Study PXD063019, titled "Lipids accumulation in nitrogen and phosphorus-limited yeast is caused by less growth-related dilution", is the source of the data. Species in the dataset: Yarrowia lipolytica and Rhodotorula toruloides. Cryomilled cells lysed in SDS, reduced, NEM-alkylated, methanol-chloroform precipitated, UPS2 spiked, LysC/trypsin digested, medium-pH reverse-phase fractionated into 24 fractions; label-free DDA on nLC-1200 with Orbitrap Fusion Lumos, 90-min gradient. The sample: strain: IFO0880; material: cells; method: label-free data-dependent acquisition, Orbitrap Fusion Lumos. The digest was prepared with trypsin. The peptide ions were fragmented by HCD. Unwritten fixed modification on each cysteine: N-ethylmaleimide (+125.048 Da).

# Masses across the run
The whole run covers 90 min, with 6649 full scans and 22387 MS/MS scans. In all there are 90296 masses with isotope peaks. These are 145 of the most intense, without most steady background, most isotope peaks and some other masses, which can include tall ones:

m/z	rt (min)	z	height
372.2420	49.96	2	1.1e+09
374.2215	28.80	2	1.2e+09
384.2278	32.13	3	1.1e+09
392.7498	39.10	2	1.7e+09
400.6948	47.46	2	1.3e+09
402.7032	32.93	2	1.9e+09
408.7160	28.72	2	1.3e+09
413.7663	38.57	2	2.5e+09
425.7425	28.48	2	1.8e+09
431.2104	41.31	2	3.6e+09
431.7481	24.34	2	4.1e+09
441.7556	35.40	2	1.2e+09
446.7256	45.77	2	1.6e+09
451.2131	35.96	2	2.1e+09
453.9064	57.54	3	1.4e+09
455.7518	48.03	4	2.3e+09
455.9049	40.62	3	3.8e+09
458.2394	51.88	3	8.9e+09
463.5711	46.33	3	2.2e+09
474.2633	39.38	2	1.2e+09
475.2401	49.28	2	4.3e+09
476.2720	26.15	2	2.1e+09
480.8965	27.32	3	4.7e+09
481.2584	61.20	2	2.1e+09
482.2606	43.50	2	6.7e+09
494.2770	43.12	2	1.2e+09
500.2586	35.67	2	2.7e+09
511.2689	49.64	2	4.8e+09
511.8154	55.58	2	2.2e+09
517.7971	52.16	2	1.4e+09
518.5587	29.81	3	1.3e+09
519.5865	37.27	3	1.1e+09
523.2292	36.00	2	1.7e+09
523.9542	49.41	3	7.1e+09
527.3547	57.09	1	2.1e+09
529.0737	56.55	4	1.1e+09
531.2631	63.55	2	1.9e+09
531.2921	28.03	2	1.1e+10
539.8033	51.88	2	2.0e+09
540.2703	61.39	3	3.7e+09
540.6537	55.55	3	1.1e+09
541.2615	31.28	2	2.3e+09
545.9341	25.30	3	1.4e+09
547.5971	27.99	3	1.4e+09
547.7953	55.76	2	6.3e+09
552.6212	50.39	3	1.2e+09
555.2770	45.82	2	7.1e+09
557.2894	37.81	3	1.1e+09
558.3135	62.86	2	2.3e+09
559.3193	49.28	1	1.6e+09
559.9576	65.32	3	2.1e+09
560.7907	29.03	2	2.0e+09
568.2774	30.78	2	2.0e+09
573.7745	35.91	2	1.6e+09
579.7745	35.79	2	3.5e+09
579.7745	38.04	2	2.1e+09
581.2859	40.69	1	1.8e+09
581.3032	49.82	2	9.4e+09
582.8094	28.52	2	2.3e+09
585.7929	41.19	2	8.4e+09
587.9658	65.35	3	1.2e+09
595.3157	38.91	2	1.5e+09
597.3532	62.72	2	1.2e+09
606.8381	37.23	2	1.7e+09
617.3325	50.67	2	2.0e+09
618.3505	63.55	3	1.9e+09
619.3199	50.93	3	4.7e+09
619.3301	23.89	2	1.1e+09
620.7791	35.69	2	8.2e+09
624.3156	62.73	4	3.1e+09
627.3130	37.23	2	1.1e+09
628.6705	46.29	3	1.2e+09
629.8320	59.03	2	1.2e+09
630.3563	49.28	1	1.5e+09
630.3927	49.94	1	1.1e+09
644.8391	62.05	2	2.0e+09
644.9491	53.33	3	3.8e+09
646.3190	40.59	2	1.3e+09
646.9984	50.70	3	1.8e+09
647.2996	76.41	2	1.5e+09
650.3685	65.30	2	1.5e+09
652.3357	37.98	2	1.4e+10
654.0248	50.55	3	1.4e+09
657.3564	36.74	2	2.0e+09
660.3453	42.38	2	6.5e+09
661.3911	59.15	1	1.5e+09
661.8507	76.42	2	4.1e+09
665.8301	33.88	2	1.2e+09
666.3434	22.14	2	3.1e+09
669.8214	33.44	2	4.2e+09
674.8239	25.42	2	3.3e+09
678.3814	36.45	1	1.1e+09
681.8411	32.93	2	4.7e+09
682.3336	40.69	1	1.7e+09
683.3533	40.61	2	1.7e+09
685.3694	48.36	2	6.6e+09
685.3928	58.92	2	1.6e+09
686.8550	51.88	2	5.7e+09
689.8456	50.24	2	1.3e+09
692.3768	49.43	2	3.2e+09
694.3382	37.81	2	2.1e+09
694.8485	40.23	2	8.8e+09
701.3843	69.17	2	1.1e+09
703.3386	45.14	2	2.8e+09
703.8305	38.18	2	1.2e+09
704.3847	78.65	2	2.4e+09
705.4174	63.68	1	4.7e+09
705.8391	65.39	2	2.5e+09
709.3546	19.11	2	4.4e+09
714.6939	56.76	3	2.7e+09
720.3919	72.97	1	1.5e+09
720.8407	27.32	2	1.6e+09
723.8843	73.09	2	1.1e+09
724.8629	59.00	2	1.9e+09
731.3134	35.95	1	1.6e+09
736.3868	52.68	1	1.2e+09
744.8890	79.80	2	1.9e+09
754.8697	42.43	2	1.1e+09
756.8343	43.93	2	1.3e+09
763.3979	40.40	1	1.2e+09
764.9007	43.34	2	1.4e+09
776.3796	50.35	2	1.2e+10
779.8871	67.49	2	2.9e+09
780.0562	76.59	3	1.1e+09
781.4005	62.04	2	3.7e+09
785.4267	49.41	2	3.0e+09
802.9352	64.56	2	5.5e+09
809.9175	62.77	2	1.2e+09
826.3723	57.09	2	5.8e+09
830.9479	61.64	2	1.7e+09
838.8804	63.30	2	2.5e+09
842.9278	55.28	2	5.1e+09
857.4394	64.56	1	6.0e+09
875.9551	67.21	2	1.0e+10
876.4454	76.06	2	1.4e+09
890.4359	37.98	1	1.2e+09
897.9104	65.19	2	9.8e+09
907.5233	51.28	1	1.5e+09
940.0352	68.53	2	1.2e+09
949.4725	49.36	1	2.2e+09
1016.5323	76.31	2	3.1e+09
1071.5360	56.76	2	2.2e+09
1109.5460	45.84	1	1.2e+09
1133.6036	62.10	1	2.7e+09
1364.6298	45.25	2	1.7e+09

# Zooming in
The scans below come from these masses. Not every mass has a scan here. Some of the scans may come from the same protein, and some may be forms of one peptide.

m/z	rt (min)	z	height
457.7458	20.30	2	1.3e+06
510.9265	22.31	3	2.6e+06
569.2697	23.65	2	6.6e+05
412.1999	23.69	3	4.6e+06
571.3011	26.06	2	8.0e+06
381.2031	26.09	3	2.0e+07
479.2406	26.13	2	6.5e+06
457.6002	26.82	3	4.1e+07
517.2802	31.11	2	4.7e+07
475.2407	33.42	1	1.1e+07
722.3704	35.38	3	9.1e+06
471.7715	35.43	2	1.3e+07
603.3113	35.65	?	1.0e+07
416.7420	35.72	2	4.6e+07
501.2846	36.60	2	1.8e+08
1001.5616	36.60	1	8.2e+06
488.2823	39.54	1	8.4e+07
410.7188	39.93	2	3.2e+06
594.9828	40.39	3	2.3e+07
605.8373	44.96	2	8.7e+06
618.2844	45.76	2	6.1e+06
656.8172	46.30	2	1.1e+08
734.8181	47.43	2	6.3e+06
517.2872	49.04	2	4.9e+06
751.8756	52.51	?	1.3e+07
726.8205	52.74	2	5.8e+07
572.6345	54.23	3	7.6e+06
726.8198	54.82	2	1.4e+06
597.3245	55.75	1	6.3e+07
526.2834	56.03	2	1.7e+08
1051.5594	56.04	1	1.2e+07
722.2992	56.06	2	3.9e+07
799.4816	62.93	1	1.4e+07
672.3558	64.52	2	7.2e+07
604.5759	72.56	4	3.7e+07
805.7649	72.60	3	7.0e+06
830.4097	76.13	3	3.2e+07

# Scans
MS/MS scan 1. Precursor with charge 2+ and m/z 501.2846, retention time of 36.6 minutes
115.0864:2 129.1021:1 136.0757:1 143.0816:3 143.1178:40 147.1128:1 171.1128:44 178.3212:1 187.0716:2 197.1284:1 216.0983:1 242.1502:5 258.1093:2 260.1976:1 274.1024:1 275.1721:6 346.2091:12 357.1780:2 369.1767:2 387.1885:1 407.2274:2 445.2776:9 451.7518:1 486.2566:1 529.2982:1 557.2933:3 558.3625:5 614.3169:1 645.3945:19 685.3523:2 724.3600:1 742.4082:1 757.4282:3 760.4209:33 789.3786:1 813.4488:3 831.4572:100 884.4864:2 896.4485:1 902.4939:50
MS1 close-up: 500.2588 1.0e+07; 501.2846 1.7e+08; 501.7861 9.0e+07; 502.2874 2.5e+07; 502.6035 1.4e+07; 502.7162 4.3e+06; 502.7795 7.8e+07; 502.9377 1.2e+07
Annotation:
147.1128  y1 +K
275.1721  y3 +GA
346.2091  y4 +A
445.2776  y5 +V
558.3625  y6 +L
645.3945  y7 +S
760.4209  y8 +D
831.4572  y9 +A
902.4939  y10 +A
451.7518  y10 2+
171.1128  b2 +VA
242.1502  b3 +A
357.1780  b4 +D
557.2933  b6 +SL
129.1021  y1-H2O
742.4082  y8-H2O
813.4488  y9-H2O
407.2274  y9-H2O 2+
884.4864  y10-H2O
143.1178  a2
529.2982  a6
115.0864  AA-CO internal
143.0816  AA internal
187.0716  AD internal
258.1093  AAD internal
274.1024  ADS internal
387.1885  ADSL internal
Top hit: VAADSLVAGAK
Match confidence: 0.99
Source protein: BY PROTMAP: gi|472585002|gb|EMS22577.1| sterol 24-C-methyltransferase [Rhodosporidium toruloides NP11] gi|647400861|emb|CDR46685.1| RHTO0S13e00188g1_1 [Rhodosporidium toruloides] (FGENESH: predicted gene_3.271, A0A0K3C8B6)

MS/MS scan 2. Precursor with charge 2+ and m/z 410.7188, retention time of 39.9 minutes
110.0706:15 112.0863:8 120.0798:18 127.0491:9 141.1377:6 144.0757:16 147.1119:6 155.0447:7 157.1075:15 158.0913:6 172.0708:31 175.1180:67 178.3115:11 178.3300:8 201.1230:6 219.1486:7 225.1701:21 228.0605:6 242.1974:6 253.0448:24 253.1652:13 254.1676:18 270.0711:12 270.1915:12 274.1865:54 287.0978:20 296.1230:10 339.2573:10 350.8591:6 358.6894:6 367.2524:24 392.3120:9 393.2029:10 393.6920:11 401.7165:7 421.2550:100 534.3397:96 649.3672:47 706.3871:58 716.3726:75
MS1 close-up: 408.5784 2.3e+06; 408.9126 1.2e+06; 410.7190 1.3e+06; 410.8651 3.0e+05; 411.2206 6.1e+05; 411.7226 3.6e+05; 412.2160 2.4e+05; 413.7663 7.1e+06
Annotation:
175.1180  y1 +R
274.1865  y2 +V
421.2550  y3 +F
534.3397  y4 +L
649.3672  y5 +D
706.3871  y6 +G
172.0708  b2 +NG
287.0978  b3 +D
157.1075  y1-H2O
158.0913  y1-NH3
155.0447  b2-NH3
270.0711  b3-NH3
144.0757  a2
401.7165  parent-H2O 2+
112.0863  immonium R-NH3
120.0798  immonium F
Top hit: NGDLFVR
Match confidence: 0.99
Source protein: DnaJ homolog 1, mitochondrial (FGENESH: predicted gene_1.94, A0A0K3C5W8)

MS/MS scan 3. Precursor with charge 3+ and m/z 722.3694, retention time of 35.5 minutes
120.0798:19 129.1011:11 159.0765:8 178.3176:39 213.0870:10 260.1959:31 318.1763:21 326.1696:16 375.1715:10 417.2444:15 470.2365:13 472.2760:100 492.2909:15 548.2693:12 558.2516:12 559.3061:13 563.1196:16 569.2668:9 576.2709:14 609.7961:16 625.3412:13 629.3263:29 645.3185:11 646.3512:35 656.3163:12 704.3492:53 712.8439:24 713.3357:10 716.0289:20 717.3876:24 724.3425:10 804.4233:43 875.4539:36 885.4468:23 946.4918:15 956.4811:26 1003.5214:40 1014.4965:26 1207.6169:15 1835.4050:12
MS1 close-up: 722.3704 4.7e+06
Annotation:
318.1763  y4
417.2444  y5 +V
646.3512  y8 +GTA
717.3876  y9 +A
804.4233  y10 +S
875.4539  y11 +A
946.4918  y12 +A
1003.5214  y13 +G
1207.6169  y15 +GF
625.3412  b7
1014.4965  b12
609.7961  b14 2+ +FG
645.3185  b15 2+ +A
724.3425  b17 2+ +AS
129.1011  y1-H2O
629.3263  y8-NH3
470.2365  b11-H2O 2+
716.0289  parent-H2O 3+
159.0765  SA internal
120.0798  immonium F
Top hit: ARAPSAASSSAGFGAASAGTAVGGGK at M+1
Match confidence: 0.90
Source protein: BY PROTMAP: gi|647395232|emb|CDR36495.1| RHTO0S02e02938g1_1 [Rhodosporidium toruloides] (FGENESH: predicted gene_17.175, A0A0K3CVV4)

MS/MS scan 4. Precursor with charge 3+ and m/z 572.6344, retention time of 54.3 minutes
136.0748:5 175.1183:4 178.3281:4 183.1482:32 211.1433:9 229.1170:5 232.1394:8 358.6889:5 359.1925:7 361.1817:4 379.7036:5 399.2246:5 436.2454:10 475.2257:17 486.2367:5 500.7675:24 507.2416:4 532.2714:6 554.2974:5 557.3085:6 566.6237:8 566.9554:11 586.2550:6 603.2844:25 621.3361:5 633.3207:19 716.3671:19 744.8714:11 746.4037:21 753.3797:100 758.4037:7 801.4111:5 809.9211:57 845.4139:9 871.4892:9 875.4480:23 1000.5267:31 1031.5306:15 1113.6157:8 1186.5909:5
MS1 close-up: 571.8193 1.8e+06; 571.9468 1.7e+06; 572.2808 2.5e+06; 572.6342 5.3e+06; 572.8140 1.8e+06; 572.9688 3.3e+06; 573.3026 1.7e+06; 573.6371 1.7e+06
Annotation:
175.1183  y1 +R
232.1394  y2 +G
361.1817  y3 +E
475.2257  y4 +N
603.2844  y5 +Q
716.3671  y6 +L
358.6889  y6 2+
845.4139  y7 +E
1186.5909  y10 +PML
753.3797  y12 2+ +YR
809.9211  y13 2+ +I
211.1433  b2 +PI
758.4037  b6
379.7036  b6 2+
871.4892  b7 +L
436.2454  b7 2+
1000.5267  b8 +E
500.7675  b8 2+
1113.6157  b9 +L
557.3085  b9 2+
621.3361  b10 2+ +Q
586.2550  y5-NH3
744.8714  y12-NH3 2+
801.4111  y13-NH3 2+
183.1482  a2
566.6237  parent-H2O 3+
566.9554  parent-NH3 3+
136.0748  immonium Y
Top hit: PIYRPMLELQNEGR
Match confidence: 0.99
Source protein: Translation repressor (FGENESH: predicted gene_1.62, A0A0K3CAM2)

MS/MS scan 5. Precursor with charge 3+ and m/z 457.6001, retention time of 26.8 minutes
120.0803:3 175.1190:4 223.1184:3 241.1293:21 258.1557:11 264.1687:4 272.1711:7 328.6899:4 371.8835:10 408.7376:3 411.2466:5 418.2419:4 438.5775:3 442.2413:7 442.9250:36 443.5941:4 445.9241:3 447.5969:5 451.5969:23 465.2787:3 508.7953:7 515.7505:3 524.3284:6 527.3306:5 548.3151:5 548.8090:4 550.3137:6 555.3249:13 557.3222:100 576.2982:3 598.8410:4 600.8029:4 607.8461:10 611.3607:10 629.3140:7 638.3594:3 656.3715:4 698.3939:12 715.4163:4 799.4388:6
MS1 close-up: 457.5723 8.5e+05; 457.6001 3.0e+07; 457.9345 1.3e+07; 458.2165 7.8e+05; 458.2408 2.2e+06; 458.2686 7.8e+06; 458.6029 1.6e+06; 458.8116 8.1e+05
Annotation:
175.1190  y1 +R
272.1711  y2 +P
715.4163  y6
408.7376  y7 2+ +T
465.2787  y8 2+ +I
508.7953  y9 2+ +S
557.3222  y10 2+ +P
371.8835  y10 3+
258.1557  b2 +TR
442.2413  b4 +PS
555.3249  b5 +I
656.3715  b6 +T
328.6899  b6 2+
550.3137  b10 2+
598.8410  b11 2+ +P
411.2466  y3-NH3
524.3284  y4-NH3
611.3607  y5-NH3
698.3939  y6-NH3
799.4388  y7-NH3
548.3151  y10-H2O 2+
548.8090  y10-NH3 2+
241.1293  b2-NH3
638.3594  b6-H2O
527.3306  a5
451.5969  parent-H2O 3+
Top hit: TRPSITSSIRPR
Match confidence: 0.99
Source protein: Putative phospholipid binding protein (FGENESH: predicted gene_8.412, A0A0K3CNE2)

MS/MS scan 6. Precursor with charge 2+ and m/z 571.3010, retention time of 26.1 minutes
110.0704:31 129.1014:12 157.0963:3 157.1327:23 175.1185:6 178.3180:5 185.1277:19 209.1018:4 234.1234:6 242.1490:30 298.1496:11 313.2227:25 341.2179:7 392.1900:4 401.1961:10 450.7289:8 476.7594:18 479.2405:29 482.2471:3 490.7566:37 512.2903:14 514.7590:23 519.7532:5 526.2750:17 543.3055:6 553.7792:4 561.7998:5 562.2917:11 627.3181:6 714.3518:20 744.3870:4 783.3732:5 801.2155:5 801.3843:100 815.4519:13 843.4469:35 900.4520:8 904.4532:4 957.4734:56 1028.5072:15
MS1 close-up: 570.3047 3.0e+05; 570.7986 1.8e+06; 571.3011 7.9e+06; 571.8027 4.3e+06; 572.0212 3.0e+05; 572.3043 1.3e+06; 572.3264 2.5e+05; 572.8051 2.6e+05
Annotation:
175.1185  y1 +R
512.2903  y4 +SHL
627.3181  y5 +D
714.3518  y6 +S
801.3843  y7 +S
401.1961  y7 2+
900.4520  y8 +V
450.7289  y8 2+
957.4734  y9 +G
479.2405  y9 2+
1028.5072  y10 +A
514.7590  y10 2+
185.1277  b2 +LA
242.1490  b3 +G
341.2179  b4 +V
783.3732  y7-H2O
392.1900  y7-H2O 2+
157.1327  a2
313.2227  a4
562.2917  parent-H2O 2+
129.1014  GV-CO internal
157.0963  GV internal
110.0704  immonium H
Top hit: LAGVSSDSHLR
Match confidence: 0.99
Source protein: WD40-repeat-containing domain protein (AAT19DRAFT_11707, A0A2S9ZWD0)

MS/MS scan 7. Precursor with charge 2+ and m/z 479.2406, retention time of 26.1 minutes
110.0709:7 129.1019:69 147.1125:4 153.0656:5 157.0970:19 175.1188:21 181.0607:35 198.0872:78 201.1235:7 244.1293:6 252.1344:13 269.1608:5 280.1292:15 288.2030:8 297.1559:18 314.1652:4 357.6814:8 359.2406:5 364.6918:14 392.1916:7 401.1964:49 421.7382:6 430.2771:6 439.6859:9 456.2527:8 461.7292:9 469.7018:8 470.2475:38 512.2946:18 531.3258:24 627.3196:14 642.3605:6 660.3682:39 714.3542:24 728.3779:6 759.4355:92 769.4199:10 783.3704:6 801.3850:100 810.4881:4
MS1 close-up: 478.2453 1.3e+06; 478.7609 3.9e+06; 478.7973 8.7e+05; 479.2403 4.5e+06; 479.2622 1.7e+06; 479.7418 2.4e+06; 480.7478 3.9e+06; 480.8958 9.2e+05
Relative to scan 6, the neutral mass is about 184.12 Da lighter. The peaks in common include that scan's y1, y4, y5, y6, y7 and y7 2+. Moved by the same mass: scan 6's b4 to 157.0970 (b2 here).
Annotation:
175.1188  y1 +R
288.2030  y2 +L
512.2946  y4 +SH
627.3196  y5 +D
314.1652  y5 2+
714.3542  y6 +S
357.6814  y6 2+
801.3850  y7 +S
401.1964  y7 2+
157.0970  b2 +GV
244.1293  b3 +S
783.3704  b8
129.1019  a2
110.0709  immonium H
Top hit: GVSSDSHLR
Match confidence: 0.99
Source protein: WD40-repeat-containing domain protein (AAT19DRAFT_11707, A0A2S9ZWD0)

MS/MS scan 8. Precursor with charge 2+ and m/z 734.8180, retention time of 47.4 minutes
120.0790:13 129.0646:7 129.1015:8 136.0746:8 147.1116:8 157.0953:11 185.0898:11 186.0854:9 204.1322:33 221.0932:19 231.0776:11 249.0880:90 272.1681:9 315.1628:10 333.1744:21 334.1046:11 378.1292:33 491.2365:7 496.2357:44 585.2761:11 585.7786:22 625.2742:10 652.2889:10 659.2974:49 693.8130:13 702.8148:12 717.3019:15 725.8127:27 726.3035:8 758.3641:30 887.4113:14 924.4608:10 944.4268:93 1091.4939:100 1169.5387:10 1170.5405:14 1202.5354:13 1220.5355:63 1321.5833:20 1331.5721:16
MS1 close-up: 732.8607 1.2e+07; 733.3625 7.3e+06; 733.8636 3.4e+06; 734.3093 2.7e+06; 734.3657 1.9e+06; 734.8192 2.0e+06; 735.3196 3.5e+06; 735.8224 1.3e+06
Annotation:
147.1116  y1 +K
204.1322  y2 +G
333.1744  y3 +E
496.2357  y4 +Y
659.2974  y5 +Y
758.3641  y6 +V
887.4113  y7 +E
944.4268  y8 +G
1091.4939  y9 +F
1220.5355  y10 +E
1321.5833  y11 +T
249.0880  b2 +M[+15.9949]T
378.1292  b3 +E
129.1015  y1-H2O
315.1628  y3-H2O
1202.5354  y10-H2O
652.2889  y11-H2O 2+
185.0898  b2-CH4SO
231.0776  b2-H2O
221.0932  a2
702.8148  parent-CH4SO 2+
725.8127  parent-H2O 2+
726.3035  parent-NH3 2+
120.0790  immonium F
136.0746  immonium Y
Top hit: M[+15.9949]TEFGEVYYEGK
Match confidence: 0.99
Source protein: Spliceosome associated protein (FGENESH: predicted gene_4.217, A0A0K3CDF8)

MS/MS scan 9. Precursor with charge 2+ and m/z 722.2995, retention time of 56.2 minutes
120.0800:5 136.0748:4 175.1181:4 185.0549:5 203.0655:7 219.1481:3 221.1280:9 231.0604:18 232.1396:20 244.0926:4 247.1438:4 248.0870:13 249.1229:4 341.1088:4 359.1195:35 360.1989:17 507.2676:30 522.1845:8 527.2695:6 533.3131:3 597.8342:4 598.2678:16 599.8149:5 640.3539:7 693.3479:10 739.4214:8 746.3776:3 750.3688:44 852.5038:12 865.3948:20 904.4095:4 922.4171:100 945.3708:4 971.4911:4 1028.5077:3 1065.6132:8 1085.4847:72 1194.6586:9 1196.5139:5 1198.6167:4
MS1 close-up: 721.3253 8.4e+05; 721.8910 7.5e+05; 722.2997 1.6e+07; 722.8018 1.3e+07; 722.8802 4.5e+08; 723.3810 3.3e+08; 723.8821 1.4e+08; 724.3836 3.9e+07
Annotation:
175.1181  y1 +R
232.1396  y2 +G
360.1989  y3 +Q
507.2676  y4 +F
693.3479  y5 +W
750.3688  y6 +G
865.3948  y7 +D
922.4171  y8 +G
1085.4847  y9 +Y
231.0604  b2 +DD
359.1195  b3 +Q
522.1845  b4 +Y
904.4095  y8-H2O
1196.5139  y10-NH3
598.2678  y10-H2O 2+
341.1088  b3-H2O
203.0655  a2
244.0926  DQ internal
120.0800  immonium F
136.0748  immonium Y
Top hit: DDQYGDGWFQGR
Match confidence: 0.99
Source protein: Putative phospholipid binding protein (FGENESH: predicted gene_8.412, A0A0K3CNE2)

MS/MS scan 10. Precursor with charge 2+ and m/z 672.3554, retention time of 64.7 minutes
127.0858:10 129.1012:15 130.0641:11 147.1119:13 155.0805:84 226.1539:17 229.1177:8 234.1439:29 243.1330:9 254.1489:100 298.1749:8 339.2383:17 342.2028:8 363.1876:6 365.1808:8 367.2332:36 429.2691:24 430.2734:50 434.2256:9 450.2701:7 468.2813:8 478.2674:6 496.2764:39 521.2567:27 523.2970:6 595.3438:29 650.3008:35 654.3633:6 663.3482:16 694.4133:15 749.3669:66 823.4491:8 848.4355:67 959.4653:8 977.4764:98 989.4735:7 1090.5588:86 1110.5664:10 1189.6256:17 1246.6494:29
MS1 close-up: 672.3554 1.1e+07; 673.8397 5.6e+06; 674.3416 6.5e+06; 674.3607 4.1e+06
Annotation: none
Top hit: no reliable match

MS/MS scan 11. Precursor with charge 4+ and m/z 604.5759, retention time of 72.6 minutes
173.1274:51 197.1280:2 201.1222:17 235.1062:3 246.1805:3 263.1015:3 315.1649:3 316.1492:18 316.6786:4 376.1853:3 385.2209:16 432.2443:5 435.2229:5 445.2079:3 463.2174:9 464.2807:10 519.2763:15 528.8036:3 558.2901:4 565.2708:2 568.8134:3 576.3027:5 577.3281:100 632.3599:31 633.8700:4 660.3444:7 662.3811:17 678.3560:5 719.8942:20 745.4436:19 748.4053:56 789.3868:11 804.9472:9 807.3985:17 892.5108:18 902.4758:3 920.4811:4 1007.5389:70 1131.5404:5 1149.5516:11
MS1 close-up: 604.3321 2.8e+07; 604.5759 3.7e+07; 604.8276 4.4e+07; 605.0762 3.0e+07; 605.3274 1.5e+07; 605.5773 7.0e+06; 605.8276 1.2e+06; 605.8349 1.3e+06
Annotation:
464.2807  y8 2+
528.8036  y9 2+ +E
577.3281  y10 2+ +P
385.2209  y10 3+
633.8700  y11 2+ +I
662.3811  y12 2+ +G
719.8942  y13 2+ +N[+0.9840]
748.4053  y14 2+ +G
804.9472  y15 2+ +L
565.2708  b5
678.3560  b6 +I
807.3985  b7 +E
920.4811  b8 +L
1149.5516  b11 +GN[+0.9840]G
568.8134  y10-NH3 2+
660.3444  b6-H2O
789.3868  b7-H2O
902.4758  b8-H2O
1131.5404  b11-H2O
Top hit: EIQHGIELGN[+0.9840]GIPEMRPIALAR
Match confidence: 0.90
Source protein: BY PROTMAP: gi|472585002|gb|EMS22577.1| sterol 24-C-methyltransferase [Rhodosporidium toruloides NP11] gi|647400861|emb|CDR46685.1| RHTO0S13e00188g1_1 [Rhodosporidium toruloides] (FGENESH: predicted gene_3.271, A0A0K3C8B6)

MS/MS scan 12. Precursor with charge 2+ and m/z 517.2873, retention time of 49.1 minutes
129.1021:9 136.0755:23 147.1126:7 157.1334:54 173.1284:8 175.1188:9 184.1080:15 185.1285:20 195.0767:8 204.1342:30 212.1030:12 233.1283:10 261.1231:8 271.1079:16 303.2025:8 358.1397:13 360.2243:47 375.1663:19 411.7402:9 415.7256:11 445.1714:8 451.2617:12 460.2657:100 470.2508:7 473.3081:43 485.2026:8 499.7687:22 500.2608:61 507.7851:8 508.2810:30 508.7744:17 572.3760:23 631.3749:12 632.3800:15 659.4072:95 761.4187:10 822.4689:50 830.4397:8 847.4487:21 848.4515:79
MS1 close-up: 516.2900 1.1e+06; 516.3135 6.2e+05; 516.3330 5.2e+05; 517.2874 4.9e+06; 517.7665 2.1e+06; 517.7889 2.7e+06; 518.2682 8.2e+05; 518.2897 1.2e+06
Annotation:
147.1126  y1 +K
204.1342  y2 +G
303.2025  y3 +V
360.2243  y4 +G
473.3081  y5 +L
572.3760  y6 +V
659.4072  y7 +S
822.4689  y8 +Y
411.7402  y8 2+
460.2657  y9 2+ +P
212.1030  b2 +NP
375.1663  b3 +Y
830.4397  b8
129.1021  y1-H2O
451.2617  y9-H2O 2+
195.0767  b2-NH3
358.1397  b3-NH3
445.1714  b4-NH3
184.1080  a2
508.2810  parent-H2O 2+
508.7744  parent-NH3 2+
233.1283  PY-CO internal
261.1231  PY internal
136.0755  immonium Y
Top hit: NPYSVLGVGK
Match confidence: 0.99
Source protein: DnaJ homolog 1, mitochondrial (FGENESH: predicted gene_1.94, A0A0K3C5W8)

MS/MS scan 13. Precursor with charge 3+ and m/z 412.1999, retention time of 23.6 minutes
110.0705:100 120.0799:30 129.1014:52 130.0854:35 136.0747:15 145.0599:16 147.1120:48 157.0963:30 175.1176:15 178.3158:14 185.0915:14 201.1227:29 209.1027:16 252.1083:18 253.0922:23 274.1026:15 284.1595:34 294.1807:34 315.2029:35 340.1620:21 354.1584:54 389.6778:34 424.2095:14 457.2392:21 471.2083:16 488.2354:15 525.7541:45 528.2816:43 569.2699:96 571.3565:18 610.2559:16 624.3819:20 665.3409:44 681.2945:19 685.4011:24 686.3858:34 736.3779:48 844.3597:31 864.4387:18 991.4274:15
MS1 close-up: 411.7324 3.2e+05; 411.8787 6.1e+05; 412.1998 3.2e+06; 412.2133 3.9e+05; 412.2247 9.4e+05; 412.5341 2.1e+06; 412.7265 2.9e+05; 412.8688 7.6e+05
Annotation:
147.1120  y1 +K
294.1807  y2 +F
457.2392  y3 +Y
528.2816  y4 +A
665.3409  y5 +H
736.3779  y6 +A
864.4387  y7 +Q
525.7541  y9 2+ +GE
569.2699  y10 2+ +S
185.0915  b2 +PS
354.1584  b7 2+
389.6778  b8 2+ +A
471.2083  b9 2+ +Y
129.1014  y1-H2O
130.0854  y1-NH3
424.2095  y7-NH3 2+
488.2354  y8-H2O 2+
157.0963  a2
145.0599  SG internal
209.1027  AH internal
274.1026  SGE internal
110.0705  immonium H
120.0799  immonium F
136.0747  immonium Y
Top hit: PSGEQAHAYFK
Match confidence: 0.99
Source protein: tRNA A64-2'-O-ribosylphosphate transferase (FGENESH: predicted gene_9.163, A0A0K3CP49)

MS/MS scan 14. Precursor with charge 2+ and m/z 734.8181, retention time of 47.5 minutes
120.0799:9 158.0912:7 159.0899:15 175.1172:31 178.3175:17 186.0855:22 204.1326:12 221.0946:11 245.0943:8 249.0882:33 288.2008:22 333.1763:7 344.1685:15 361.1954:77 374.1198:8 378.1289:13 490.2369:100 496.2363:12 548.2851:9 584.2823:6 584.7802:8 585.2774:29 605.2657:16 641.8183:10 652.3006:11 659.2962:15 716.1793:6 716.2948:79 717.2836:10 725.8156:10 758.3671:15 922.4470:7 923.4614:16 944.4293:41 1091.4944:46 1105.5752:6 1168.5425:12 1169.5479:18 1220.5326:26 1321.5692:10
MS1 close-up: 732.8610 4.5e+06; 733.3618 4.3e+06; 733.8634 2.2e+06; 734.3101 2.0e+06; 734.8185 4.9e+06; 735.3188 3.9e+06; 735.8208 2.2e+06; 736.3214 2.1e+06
Same precursor as scan 8 and at about the same time. Shared peaks include that scan's y3, y4, y5, y6, y8, y9, y10 and y11.
Annotation:
204.1326  y2 +GK
333.1763  y3 +E
496.2363  y4 +Y
659.2962  y5 +Y
758.3671  y6 +V
944.4293  y8 +GE
1091.4944  y9 +F
1220.5326  y10 +E
1321.5692  y11 +T
249.0882  b2 +M[+15.9949]T
378.1289  b3 +E
221.0946  a2
725.8156  parent-H2O 2+
120.0799  immonium F
Top hit: M[+15.9949]TEFGEVYYEGK
Match confidence: 0.99
Source protein: Spliceosome associated protein (FGENESH: predicted gene_4.217, A0A0K3CDF8)

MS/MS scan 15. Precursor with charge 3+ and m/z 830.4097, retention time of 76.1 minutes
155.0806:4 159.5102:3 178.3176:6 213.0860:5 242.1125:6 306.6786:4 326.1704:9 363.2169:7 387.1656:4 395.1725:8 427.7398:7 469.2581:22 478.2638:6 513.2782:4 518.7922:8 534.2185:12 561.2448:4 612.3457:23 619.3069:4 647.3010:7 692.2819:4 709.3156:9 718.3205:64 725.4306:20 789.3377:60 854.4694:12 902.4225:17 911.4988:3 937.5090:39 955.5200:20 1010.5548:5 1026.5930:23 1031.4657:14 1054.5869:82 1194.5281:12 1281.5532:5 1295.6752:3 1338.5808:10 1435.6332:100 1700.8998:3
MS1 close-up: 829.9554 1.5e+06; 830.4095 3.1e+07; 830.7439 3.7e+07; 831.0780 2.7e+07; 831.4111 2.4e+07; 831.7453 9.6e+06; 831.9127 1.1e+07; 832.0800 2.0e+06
Annotation:
561.2448  y4
692.2819  y5 +M
789.3377  y6 +P
395.1725  y6 2+
902.4225  y7 +L
1031.4657  y8 +E
1194.5281  y9 +Y
1281.5532  y10 +S
1338.5808  y11 +G
1435.6332  y12 +P
718.3205  y12 2+
513.2782  b4
612.3457  b5 +V
306.6786  b5 2+
725.4306  b6 +I
363.2169  b6 2+
854.4694  b7 +E
427.7398  b7 2+
955.5200  b8 +T
478.2638  b8 2+
1054.5869  b9 +V
709.3156  y12-H2O 2+
937.5090  b8-H2O
469.2581  b8-H2O 2+
518.7922  b9-H2O 2+
1026.5930  a9
155.0806  PG internal
242.1125  PGS internal
534.2185  PGSYE internal
647.3010  PGSYEL internal
Top hit: RENIVIETVPGSYELPMACSR
Match confidence: 0.99
Source protein: 6,7-dimethyl-8-ribityllumazine synthase (RHTO0S_01e17986g, A0A061AFA4)

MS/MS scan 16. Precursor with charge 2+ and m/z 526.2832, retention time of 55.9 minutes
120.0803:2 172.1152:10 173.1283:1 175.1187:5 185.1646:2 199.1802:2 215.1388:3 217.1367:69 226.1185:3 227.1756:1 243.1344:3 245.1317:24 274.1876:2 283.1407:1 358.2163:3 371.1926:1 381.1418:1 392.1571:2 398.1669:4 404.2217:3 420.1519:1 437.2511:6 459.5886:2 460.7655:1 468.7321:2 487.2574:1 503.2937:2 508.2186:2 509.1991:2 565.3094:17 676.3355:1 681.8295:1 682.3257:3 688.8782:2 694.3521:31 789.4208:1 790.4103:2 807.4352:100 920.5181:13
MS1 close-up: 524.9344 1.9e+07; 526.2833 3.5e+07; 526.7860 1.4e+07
Annotation:
175.1187  y1 +R
274.1876  y2 +V
437.2511  y3 +Y
565.3094  y4 +Q
694.3521  y5 +E
807.4352  y6 +L
404.2217  y6 2+
920.5181  y7 +I
460.7655  y7 2+
245.1317  b2 +MI
358.2163  b3 +L
487.2574  b4 +E
676.3355  y5-H2O
789.4208  y6-H2O
790.4103  y6-NH3
217.1367  a2
199.1802  IL-CO internal
215.1388  LE-CO internal
227.1756  IL internal
243.1344  LE internal
371.1926  LEQ internal
Top hit: MILEQYVR
Match confidence: 0.99
Source protein: DnaJ homolog 1, mitochondrial (FGENESH: predicted gene_1.94, A0A0K3C5W8)

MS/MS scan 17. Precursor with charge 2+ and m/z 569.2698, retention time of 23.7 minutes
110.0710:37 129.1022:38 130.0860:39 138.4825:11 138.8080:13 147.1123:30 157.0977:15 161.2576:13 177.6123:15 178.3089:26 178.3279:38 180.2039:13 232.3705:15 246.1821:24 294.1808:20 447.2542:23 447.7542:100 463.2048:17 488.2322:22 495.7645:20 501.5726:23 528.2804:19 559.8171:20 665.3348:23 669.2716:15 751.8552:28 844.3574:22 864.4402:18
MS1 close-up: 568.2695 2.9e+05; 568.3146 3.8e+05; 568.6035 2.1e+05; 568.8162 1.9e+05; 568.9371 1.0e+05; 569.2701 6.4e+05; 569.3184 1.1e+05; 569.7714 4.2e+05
Against scan 13, the neutral mass is about 97.05 Da lighter. Shared peaks include that scan's y1, y2, y4, y5 and y7.
Annotation:
147.1123  y1 +K
294.1808  y2 +F
528.2804  y4 +AY
665.3348  y5 +H
864.4402  y7 +QA
844.3574  b8
129.1022  y1-H2O
130.0860  y1-NH3
488.2322  y8-H2O 2+
110.0710  immonium H
Top hit: SGEQAHAYFK
Match confidence: 0.99
Source protein: tRNA A64-2'-O-ribosylphosphate transferase (FGENESH: predicted gene_9.163, A0A0K3CP49)

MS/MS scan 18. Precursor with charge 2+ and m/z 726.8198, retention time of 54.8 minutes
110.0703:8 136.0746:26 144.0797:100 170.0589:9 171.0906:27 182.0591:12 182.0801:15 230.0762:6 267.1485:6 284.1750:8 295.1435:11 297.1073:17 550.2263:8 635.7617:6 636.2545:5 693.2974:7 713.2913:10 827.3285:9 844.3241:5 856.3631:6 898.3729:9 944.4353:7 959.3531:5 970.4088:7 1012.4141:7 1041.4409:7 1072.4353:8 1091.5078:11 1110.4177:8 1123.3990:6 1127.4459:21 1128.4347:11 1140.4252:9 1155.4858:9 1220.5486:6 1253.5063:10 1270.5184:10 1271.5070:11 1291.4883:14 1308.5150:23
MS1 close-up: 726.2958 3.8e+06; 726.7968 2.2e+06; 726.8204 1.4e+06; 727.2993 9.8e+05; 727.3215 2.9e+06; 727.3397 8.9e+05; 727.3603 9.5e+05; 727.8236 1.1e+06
Compared with scan 8, the neutral mass is about 16.00 Da lighter. Recurring here: scan 8's y8, y9 and y10.
Annotation:
944.4353  y8
1091.5078  y9 +F
1220.5486  y10 +E
136.0746  immonium Y
Top hit: MTEFGEVYYEGK
Match confidence: 0.90
Source protein: Spliceosome associated protein (FGENESH: predicted gene_4.217, A0A0K3CDF8)

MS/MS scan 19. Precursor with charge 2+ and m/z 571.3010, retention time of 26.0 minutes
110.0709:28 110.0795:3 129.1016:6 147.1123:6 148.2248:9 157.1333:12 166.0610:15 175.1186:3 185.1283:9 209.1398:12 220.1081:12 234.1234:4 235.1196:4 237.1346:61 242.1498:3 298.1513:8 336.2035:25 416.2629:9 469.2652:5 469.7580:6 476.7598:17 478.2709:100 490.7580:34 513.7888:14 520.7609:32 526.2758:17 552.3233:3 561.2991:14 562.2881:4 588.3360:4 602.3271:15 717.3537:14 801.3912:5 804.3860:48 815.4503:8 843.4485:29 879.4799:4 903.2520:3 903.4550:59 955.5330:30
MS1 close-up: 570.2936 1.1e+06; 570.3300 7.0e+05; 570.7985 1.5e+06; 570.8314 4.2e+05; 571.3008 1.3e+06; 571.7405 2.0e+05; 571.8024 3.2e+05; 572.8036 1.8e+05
Same precursor as scan 6 and at about the same time. The peaks in common include scan 6's b2, b3, y1 and y7.
Annotation:
175.1186  y1 +R
801.3912  y7
185.1283  b2 +LA
242.1498  b3 +G
157.1333  a2
110.0709  immonium H
Top hit: LAGVSSDSHLR
Match confidence: 0.90
Source protein: WD40-repeat-containing domain protein (AAT19DRAFT_11707, A0A2S9ZWD0)

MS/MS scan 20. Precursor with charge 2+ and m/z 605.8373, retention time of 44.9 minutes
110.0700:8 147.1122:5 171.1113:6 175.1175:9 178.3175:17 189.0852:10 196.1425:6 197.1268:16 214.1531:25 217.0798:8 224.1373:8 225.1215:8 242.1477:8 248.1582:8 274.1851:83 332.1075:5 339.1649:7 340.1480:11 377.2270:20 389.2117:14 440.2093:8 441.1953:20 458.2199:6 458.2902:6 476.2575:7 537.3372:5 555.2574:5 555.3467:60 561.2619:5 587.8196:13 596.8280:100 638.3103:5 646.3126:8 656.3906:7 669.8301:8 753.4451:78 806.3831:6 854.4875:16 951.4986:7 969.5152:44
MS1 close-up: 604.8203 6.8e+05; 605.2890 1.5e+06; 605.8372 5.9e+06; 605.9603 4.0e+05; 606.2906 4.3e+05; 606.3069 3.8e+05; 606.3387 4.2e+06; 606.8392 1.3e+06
Annotation:
147.1122  y1 +K
248.1582  y2 +T
458.2902  y4 +PI
555.3467  y5 +P
656.3906  y6 +T
753.4451  y7 +P
377.2270  y7 2+
854.4875  y8 +T
969.5152  y9 +D
242.1477  b2 +QL
458.2199  b4 +DT
537.3372  y5-H2O
951.4986  y9-H2O
476.2575  y9-H2O 2+
224.1373  b2-H2O
225.1215  b2-NH3
339.1649  b3-H2O
340.1480  b3-NH3
440.2093  b4-H2O
441.1953  b4-NH3
638.3103  b6-H2O
214.1531  a2
596.8280  parent-H2O 2+
189.0852  DT-CO internal
217.0798  DT internal
Top hit: QLDTPTPPITK
Match confidence: 0.99
Source protein: tRNA A64-2'-O-ribosylphosphate transferase (FGENESH: predicted gene_9.163, A0A0K3CP49)

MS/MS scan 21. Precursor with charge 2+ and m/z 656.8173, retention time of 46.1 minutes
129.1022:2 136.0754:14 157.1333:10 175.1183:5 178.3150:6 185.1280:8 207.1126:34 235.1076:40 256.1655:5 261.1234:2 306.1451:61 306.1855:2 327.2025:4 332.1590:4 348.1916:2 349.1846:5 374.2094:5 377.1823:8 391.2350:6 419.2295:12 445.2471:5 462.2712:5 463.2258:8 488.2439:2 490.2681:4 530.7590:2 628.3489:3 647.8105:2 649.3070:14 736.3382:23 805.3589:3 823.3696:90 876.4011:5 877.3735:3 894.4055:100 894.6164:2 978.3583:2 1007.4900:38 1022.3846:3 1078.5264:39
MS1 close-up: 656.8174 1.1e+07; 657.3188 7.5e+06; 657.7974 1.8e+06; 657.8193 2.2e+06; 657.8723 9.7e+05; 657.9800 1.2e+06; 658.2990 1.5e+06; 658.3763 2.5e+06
Annotation:
175.1183  y1 +R
349.1846  y3 +SS
463.2258  y4 +N
649.3070  y5 +W
736.3382  y6 +S
823.3696  y7 +S
894.4055  y8 +A
1007.4900  y9 +L
1078.5264  y10 +A
235.1076  b2 +AY
306.1451  b3 +A
419.2295  b4 +L
490.2681  b5 +A
332.1590  y3-NH3
805.3589  y7-H2O
876.4011  y8-H2O
877.3735  y8-NH3
530.7590  y10-H2O 2+
207.1126  a2
391.2350  a4
462.2712  a5
647.8105  parent-H2O 2+
157.1333  AL-CO internal
185.1280  AL internal
256.1655  ALA internal
348.1916  YAL internal
136.0754  immonium Y
Top hit: AYALASSWNSSR
Match confidence: 0.99
Source protein: Peptidase family M1-domain containing protein (AAT19DRAFT_11011, A0A2S9ZYN5)

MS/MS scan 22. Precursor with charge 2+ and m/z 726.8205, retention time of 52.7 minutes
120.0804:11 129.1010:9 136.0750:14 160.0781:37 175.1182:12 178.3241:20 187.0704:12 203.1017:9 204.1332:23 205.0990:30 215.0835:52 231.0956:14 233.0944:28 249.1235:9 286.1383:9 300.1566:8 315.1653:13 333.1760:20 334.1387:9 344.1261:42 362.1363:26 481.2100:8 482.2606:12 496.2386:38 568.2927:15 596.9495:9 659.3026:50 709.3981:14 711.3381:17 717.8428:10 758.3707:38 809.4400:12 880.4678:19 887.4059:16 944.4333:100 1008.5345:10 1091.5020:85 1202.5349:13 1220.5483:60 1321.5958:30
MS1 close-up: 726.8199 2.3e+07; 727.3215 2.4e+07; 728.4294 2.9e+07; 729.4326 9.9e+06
Same precursor as scan 18, but 2 min earlier. The peaks in common include scan 18's y8, y9 and y10.
Annotation:
204.1332  y2 +GK
333.1760  y3 +E
496.2386  y4 +Y
659.3026  y5 +Y
758.3707  y6 +V
887.4059  y7 +E
944.4333  y8 +G
1091.5020  y9 +F
1220.5483  y10 +E
1321.5958  y11 +T
233.0944  b2 +MT
362.1363  b3 +E
129.1010  y1-H2O
315.1653  y3-H2O
1202.5349  y10-H2O
215.0835  b2-H2O
344.1261  b3-H2O
205.0990  a2
334.1387  a3
187.0704  GE internal
203.1017  TE-CO internal
231.0956  TE internal
286.1383  GEV internal
120.0804  immonium F
136.0750  immonium Y
Top hit: MTEFGEVYYEGK
Match confidence: 0.99
Source protein: Spliceosome associated protein (FGENESH: predicted gene_4.217, A0A0K3CDF8)

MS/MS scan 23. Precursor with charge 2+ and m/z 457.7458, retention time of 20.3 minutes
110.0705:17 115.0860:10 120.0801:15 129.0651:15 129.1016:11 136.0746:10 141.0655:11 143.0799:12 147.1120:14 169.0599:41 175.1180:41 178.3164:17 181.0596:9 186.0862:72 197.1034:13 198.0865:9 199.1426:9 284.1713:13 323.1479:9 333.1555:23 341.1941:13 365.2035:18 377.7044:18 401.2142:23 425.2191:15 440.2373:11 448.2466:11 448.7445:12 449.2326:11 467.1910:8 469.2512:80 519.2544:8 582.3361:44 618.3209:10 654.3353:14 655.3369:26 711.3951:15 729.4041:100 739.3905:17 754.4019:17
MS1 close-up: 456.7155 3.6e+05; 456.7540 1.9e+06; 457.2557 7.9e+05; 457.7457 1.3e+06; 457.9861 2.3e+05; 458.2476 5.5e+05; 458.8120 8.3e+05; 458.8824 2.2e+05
Annotation:
147.1120  y1 +K
284.1713  y2 +H
341.1941  y3 +G
469.2512  y5 +GA
582.3361  y6 +L
729.4041  y7 +F
365.2035  y7 2+
186.0862  b2 +GQ
333.1555  b3 +F
129.1016  y1-H2O
169.0599  b2-NH3
448.7445  parent-H2O 2+
449.2326  parent-NH3 2+
129.0651  GA internal
323.1479  GAGH internal
110.0705  immonium H
120.0801  immonium F
Top hit: GQFLGAGHK
Match confidence: 0.99
Source protein: Translation repressor (FGENESH: predicted gene_1.62, A0A0K3CAM2)

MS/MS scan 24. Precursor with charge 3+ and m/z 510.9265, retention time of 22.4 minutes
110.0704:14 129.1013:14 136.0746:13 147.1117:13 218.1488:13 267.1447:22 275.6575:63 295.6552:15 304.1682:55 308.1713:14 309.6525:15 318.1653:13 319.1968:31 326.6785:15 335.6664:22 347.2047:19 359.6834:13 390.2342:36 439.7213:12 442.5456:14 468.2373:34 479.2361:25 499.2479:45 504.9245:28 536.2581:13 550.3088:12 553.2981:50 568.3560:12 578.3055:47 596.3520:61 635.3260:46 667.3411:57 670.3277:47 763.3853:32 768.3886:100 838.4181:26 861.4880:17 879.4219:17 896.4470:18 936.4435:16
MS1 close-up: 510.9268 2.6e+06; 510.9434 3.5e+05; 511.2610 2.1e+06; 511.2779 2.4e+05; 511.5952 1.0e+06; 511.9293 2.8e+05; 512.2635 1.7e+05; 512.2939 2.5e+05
Annotation: none
Top hit: no confident match

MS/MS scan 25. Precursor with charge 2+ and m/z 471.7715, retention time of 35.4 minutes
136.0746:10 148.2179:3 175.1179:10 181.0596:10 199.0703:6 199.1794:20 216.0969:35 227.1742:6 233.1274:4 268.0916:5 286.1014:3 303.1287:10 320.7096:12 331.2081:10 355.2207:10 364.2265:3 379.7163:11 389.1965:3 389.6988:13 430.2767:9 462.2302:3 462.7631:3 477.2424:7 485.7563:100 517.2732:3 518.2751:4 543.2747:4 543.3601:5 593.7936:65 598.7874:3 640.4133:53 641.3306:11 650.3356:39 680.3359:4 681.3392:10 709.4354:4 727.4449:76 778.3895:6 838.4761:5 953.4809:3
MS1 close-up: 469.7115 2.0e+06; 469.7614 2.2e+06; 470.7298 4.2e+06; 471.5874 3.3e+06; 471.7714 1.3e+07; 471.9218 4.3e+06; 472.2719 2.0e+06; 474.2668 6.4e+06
Annotation:
175.1179  y1 +R
331.2081  y3 +GV
430.2767  y4 +V
543.3601  y5 +L
640.4133  y6 +P
320.7096  y6 2+
727.4449  y7 +S
364.2265  y7 2+
216.0969  b2 +SQ
303.1287  b3 +S
709.4354  y7-H2O
355.2207  y7-H2O 2+
838.4761  y8-NH3
199.0703  b2-NH3
286.1014  b3-NH3
462.7631  parent-H2O 2+
Top hit: SQSPLVGVR
Match confidence: 0.99
Source protein: BY PROTMAP: gi|647401014|emb|CDR46937.1| RHTO0S13e03774g1_1 [Rhodosporidium toruloides] (FGENESH: predicted gene_18.48, A0A0K3CW17)

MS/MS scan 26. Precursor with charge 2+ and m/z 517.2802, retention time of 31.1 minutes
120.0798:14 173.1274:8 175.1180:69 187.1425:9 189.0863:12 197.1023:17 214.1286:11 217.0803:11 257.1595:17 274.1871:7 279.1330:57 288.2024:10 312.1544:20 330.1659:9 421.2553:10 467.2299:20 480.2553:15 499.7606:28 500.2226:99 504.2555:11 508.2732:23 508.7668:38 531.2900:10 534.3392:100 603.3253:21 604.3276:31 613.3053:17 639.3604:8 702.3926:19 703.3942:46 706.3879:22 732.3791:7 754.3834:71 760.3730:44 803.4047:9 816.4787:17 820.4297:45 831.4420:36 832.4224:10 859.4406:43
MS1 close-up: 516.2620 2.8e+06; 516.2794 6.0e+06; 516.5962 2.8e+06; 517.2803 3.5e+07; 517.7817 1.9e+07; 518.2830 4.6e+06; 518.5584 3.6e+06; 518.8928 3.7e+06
Against scan 2, this peptide measures about 213.12 Da heavier. The peaks in common include that scan's y1, y2, y3, y4 and y6. Shifted by that mass: scan 2's b3 to 500.2226 (b5 here).
Annotation:
175.1180  y1 +R
274.1871  y2 +V
421.2553  y3 +F
534.3392  y4 +L
706.3879  y6 +GD
820.4297  y7 +N
214.1286  b2 +GR
500.2226  b5 +NGD
613.3053  b6 +L
760.3730  b7 +F
859.4406  b8 +V
257.1595  y2-NH3
803.4047  y7-NH3
480.2553  y8-NH3 2+
197.1023  b2-NH3
732.3791  a7
831.4420  a8
508.2732  parent-H2O 2+
508.7668  parent-NH3 2+
120.0798  immonium F
Top hit: GRNGDLFVR
Match confidence: 0.99
Source protein: DnaJ homolog 1, mitochondrial (FGENESH: predicted gene_1.94, A0A0K3C5W8)

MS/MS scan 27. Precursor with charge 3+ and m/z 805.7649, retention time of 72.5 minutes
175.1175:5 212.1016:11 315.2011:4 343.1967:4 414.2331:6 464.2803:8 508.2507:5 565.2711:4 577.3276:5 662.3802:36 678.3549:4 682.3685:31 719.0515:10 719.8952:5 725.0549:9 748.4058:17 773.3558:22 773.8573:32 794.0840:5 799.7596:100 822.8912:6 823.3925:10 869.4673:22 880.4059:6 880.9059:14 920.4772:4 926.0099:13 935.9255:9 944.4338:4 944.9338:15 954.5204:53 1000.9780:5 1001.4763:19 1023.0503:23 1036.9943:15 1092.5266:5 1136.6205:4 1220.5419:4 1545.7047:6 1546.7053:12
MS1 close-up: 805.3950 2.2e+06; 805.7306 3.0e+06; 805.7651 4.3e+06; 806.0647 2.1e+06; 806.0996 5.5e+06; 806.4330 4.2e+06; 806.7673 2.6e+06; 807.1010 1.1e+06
Same neutral mass as scan 11, in a different charge state and at about the same time. Shared peaks include that scan's b5, b6, b8, y8 2+, y10 2+, y12 2+, y13 2+ and y14 2+.
Annotation:
175.1175  y1 +R
464.2803  y8 2+
577.3276  y10 2+ +PE
662.3802  y12 2+ +GI
719.8952  y13 2+ +N[+0.9840]
748.4058  y14 2+ +G
869.4673  y16 2+ +EL
926.0099  y17 2+ +I
954.5204  y18 2+ +G
1023.0503  y19 2+ +H
682.3685  y19 3+
725.0549  y20 3+ +Q
508.2507  b4
565.2711  b5 +G
678.3549  b6 +I
920.4772  b8 +EL
1092.5266  b10 +GN[+0.9840]
1136.6205  y10-NH3
343.1967  a3
799.7596  parent-H2O 3+
Top hit: EIQHGIELGN[+0.9840]GIPEMRPIALAR
Match confidence: 0.90
Source protein: BY PROTMAP: gi|472585002|gb|EMS22577.1| sterol 24-C-methyltransferase [Rhodosporidium toruloides NP11] gi|647400861|emb|CDR46685.1| RHTO0S13e00188g1_1 [Rhodosporidium toruloides] (FGENESH: predicted gene_3.271, A0A0K3C8B6)

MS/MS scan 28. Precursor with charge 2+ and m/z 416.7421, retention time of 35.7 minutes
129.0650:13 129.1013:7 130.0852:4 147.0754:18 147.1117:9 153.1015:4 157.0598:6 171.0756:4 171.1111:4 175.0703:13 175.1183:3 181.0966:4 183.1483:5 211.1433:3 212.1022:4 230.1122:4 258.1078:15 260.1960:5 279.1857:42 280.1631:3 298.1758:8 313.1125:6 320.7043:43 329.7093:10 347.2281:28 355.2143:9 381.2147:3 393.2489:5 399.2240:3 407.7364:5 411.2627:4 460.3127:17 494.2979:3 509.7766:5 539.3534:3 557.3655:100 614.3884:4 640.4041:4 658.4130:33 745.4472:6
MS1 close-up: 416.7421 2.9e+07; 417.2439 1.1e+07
Annotation:
147.1117  y1 +K
260.1960  y2 +L
347.2281  y3 +S
460.3127  y4 +I
557.3655  y5 +P
279.1857  y5 2+
658.4130  y6 +T
329.7093  y6 2+
745.4472  y7 +S
175.0703  b2 +SS
129.1013  y1-H2O
130.0852  y1-NH3
539.3534  y5-H2O
640.4041  y6-H2O
320.7043  y6-H2O 2+
157.0598  b2-H2O
258.1078  b3-H2O
147.0754  a2
407.7364  parent-H2O 2+
183.1483  PI-CO internal
211.1433  PI internal
280.1631  PIS-H2O internal
298.1758  PIS internal
399.2240  STPI internal
Top hit: SSTPISLK
Match confidence: 0.99
Source protein: Protein-serine/threonine kinase (RHTO0S_04e04962g, A0A061AP87)

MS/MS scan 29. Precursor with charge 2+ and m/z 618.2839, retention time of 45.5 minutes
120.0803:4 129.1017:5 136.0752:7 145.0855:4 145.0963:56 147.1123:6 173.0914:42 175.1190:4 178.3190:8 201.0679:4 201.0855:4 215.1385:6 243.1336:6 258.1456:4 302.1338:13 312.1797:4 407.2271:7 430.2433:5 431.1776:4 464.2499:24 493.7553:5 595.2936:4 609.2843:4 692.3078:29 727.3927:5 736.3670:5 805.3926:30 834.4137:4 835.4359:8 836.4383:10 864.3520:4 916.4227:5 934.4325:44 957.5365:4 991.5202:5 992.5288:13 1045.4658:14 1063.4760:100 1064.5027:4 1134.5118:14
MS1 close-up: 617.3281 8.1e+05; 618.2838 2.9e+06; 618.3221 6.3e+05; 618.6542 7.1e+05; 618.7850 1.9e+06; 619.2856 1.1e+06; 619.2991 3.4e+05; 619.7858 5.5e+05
Annotation:
147.1123  y1 +K
407.2271  y3 +PY
464.2499  y4 +G
692.3078  y5 +C
805.3926  y6 +L
934.4325  y7 +E
1063.4760  y8 +E
1134.5118  y9 +A
173.0914  b2 +TA
302.1338  b3 +E
431.1776  b4 +E
129.1017  y1-H2O
916.4227  y7-H2O
1045.4658  y8-H2O
145.0963  a2
609.2843  parent-H2O 2+
201.0855  AE internal
215.1385  EL-CO internal
243.1336  EL internal
136.0752  immonium Y
Top hit: TAEELCGPYK
Match confidence: 0.99
Source protein: Peptidase family M1-domain containing protein (AAT19DRAFT_11011, A0A2S9ZYN5)

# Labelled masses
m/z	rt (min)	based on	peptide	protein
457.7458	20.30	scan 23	GQFLGAGHK	Translation repressor (A0A0K3CAM2)
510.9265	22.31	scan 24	unknown	-
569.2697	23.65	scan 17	SGEQAHAYFK	tRNA A64-2'-O-ribosylphosphate transferase (A0A0K3CP49)
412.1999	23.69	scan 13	PSGEQAHAYFK	tRNA A64-2'-O-ribosylphosphate transferase (A0A0K3CP49)
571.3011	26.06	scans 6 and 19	LAGVSSDSHLR	WD40-repeat-containing domain protein (A0A2S9ZWD0)
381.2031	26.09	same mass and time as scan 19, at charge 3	LAGVSSDSHLR	WD40-repeat-containing domain protein (A0A2S9ZWD0)
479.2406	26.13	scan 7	GVSSDSHLR	WD40-repeat-containing domain protein (A0A2S9ZWD0)
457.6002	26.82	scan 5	TRPSITSSIRPR	Putative phospholipid binding protein (A0A0K3CNE2)
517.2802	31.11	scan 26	GRNGDLFVR	DnaJ homolog 1, mitochondrial (A0A0K3C5W8)
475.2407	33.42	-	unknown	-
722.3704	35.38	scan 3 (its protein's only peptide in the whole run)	ARAPSAASSSAGFGAASAGTAVGGGK at M+1	BY PROTMAP: gi|647395232|emb|CDR36495.1| RHTO0S02e02938g1_1 [Rhodosporidium toruloides] (A0A0K3CVV4) (rests on one peptide)
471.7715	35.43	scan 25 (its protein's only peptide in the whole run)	SQSPLVGVR	BY PROTMAP: gi|647401014|emb|CDR46937.1| RHTO0S13e03774g1_1 [Rhodosporidium toruloides] (A0A0K3CW17) (rests on one peptide)
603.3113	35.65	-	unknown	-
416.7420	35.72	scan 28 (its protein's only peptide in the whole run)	SSTPISLK	Protein-serine/threonine kinase (A0A061AP87) (rests on one peptide)
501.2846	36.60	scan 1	VAADSLVAGAK	BY PROTMAP: gi|472585002|gb|EMS22577.1| sterol 24-C-methyltransferase [Rhodosporidium toruloides NP11] gi|647400861|emb|CDR46685.1| RHTO0S13e00188g1_1 [Rhodosporidium toruloides] (A0A0K3C8B6)
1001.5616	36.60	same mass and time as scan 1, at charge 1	VAADSLVAGAK	BY PROTMAP: gi|472585002|gb|EMS22577.1| sterol 24-C-methyltransferase [Rhodosporidium toruloides NP11] gi|647400861|emb|CDR46685.1| RHTO0S13e00188g1_1 [Rhodosporidium toruloides] (A0A0K3C8B6)
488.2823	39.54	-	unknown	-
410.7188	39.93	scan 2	NGDLFVR	DnaJ homolog 1, mitochondrial (A0A0K3C5W8)
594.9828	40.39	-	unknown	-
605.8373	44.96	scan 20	QLDTPTPPITK	tRNA A64-2'-O-ribosylphosphate transferase (A0A0K3CP49)
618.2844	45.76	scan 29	TAEELCGPYK	Peptidase family M1-domain containing protein (A0A2S9ZYN5)
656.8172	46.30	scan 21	AYALASSWNSSR	Peptidase family M1-domain containing protein (A0A2S9ZYN5)
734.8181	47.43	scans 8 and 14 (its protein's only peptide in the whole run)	M[+15.9949]TEFGEVYYEGK	Spliceosome associated protein (A0A0K3CDF8) (rests on one peptide)
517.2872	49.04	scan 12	NPYSVLGVGK	DnaJ homolog 1, mitochondrial (A0A0K3C5W8)
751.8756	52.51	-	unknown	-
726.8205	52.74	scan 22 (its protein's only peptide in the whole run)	MTEFGEVYYEGK	Spliceosome associated protein (A0A0K3CDF8) (rests on one peptide)
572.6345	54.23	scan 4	PIYRPMLELQNEGR	Translation repressor (A0A0K3CAM2)
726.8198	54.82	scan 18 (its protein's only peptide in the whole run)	MTEFGEVYYEGK	Spliceosome associated protein (A0A0K3CDF8) (rests on one peptide)
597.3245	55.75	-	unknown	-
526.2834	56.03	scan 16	MILEQYVR	DnaJ homolog 1, mitochondrial (A0A0K3C5W8)
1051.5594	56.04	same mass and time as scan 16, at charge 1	MILEQYVR	DnaJ homolog 1, mitochondrial (A0A0K3C5W8)
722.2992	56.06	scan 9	DDQYGDGWFQGR	Putative phospholipid binding protein (A0A0K3CNE2)
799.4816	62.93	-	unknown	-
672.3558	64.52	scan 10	unknown	-
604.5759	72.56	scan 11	EIQHGIELGN[+0.9840]GIPEMRPIALAR	BY PROTMAP: gi|472585002|gb|EMS22577.1| sterol 24-C-methyltransferase [Rhodosporidium toruloides NP11] gi|647400861|emb|CDR46685.1| RHTO0S13e00188g1_1 [Rhodosporidium toruloides] (A0A0K3C8B6)
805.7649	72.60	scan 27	EIQHGIELGN[+0.9840]GIPEMRPIALAR	BY PROTMAP: gi|472585002|gb|EMS22577.1| sterol 24-C-methyltransferase [Rhodosporidium toruloides NP11] gi|647400861|emb|CDR46685.1| RHTO0S13e00188g1_1 [Rhodosporidium toruloides] (A0A0K3C8B6)
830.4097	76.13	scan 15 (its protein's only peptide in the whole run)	RENIVIETVPGSYELPMACSR	6,7-dimethyl-8-ribityllumazine synthase (A0A061AFA4) (rests on one peptide)

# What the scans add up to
- Scans 1, 11 and 27: 2 peptides of BY PROTMAP: gi|472585002|gb|EMS22577.1| sterol 24-C-methyltransferase [Rhodosporidium toruloides NP11] gi|647400861|emb|CDR46685.1| RHTO0S13e00188g1_1 [Rhodosporidium toruloides] (FGENESH: predicted gene_3.271, A0A0K3C8B6). These scans cover residues 227-248 and 330-340 of its 358 residues.
- Scans 2, 12, 16 and 26: 4 peptides of DnaJ homolog 1, mitochondrial (FGENESH: predicted gene_1.94, A0A0K3C5W8). These scans cover residues 82-91, 339-347 and 439-446 of its 598 residues.
- Scans 4 and 23: 2 peptides of Translation repressor (FGENESH: predicted gene_1.62, A0A0K3CAM2). These scans cover residues 206-219 and 492-500 of its 1271 residues.
- Scans 5 and 9: 2 peptides of Putative phospholipid binding protein (FGENESH: predicted gene_8.412, A0A0K3CNE2). These scans cover residues 49-60 and 817-828 of its 1354 residues.
- Scans 6, 7 and 19: 2 peptides of WD40-repeat-containing domain protein (AAT19DRAFT_11707, A0A2S9ZWD0). These scans cover residues 169-179 of its 559 residues.
- Scans 13, 17 and 20: 3 peptides of tRNA A64-2'-O-ribosylphosphate transferase (FGENESH: predicted gene_9.163, A0A0K3CP49). These scans cover residues 73-83 and 435-445 of its 481 residues.
- Scans 21 and 29: 2 peptides of Peptidase family M1-domain containing protein (AAT19DRAFT_11011, A0A2S9ZYN5). These scans cover residues 253-262 and 486-497 of its 636 residues.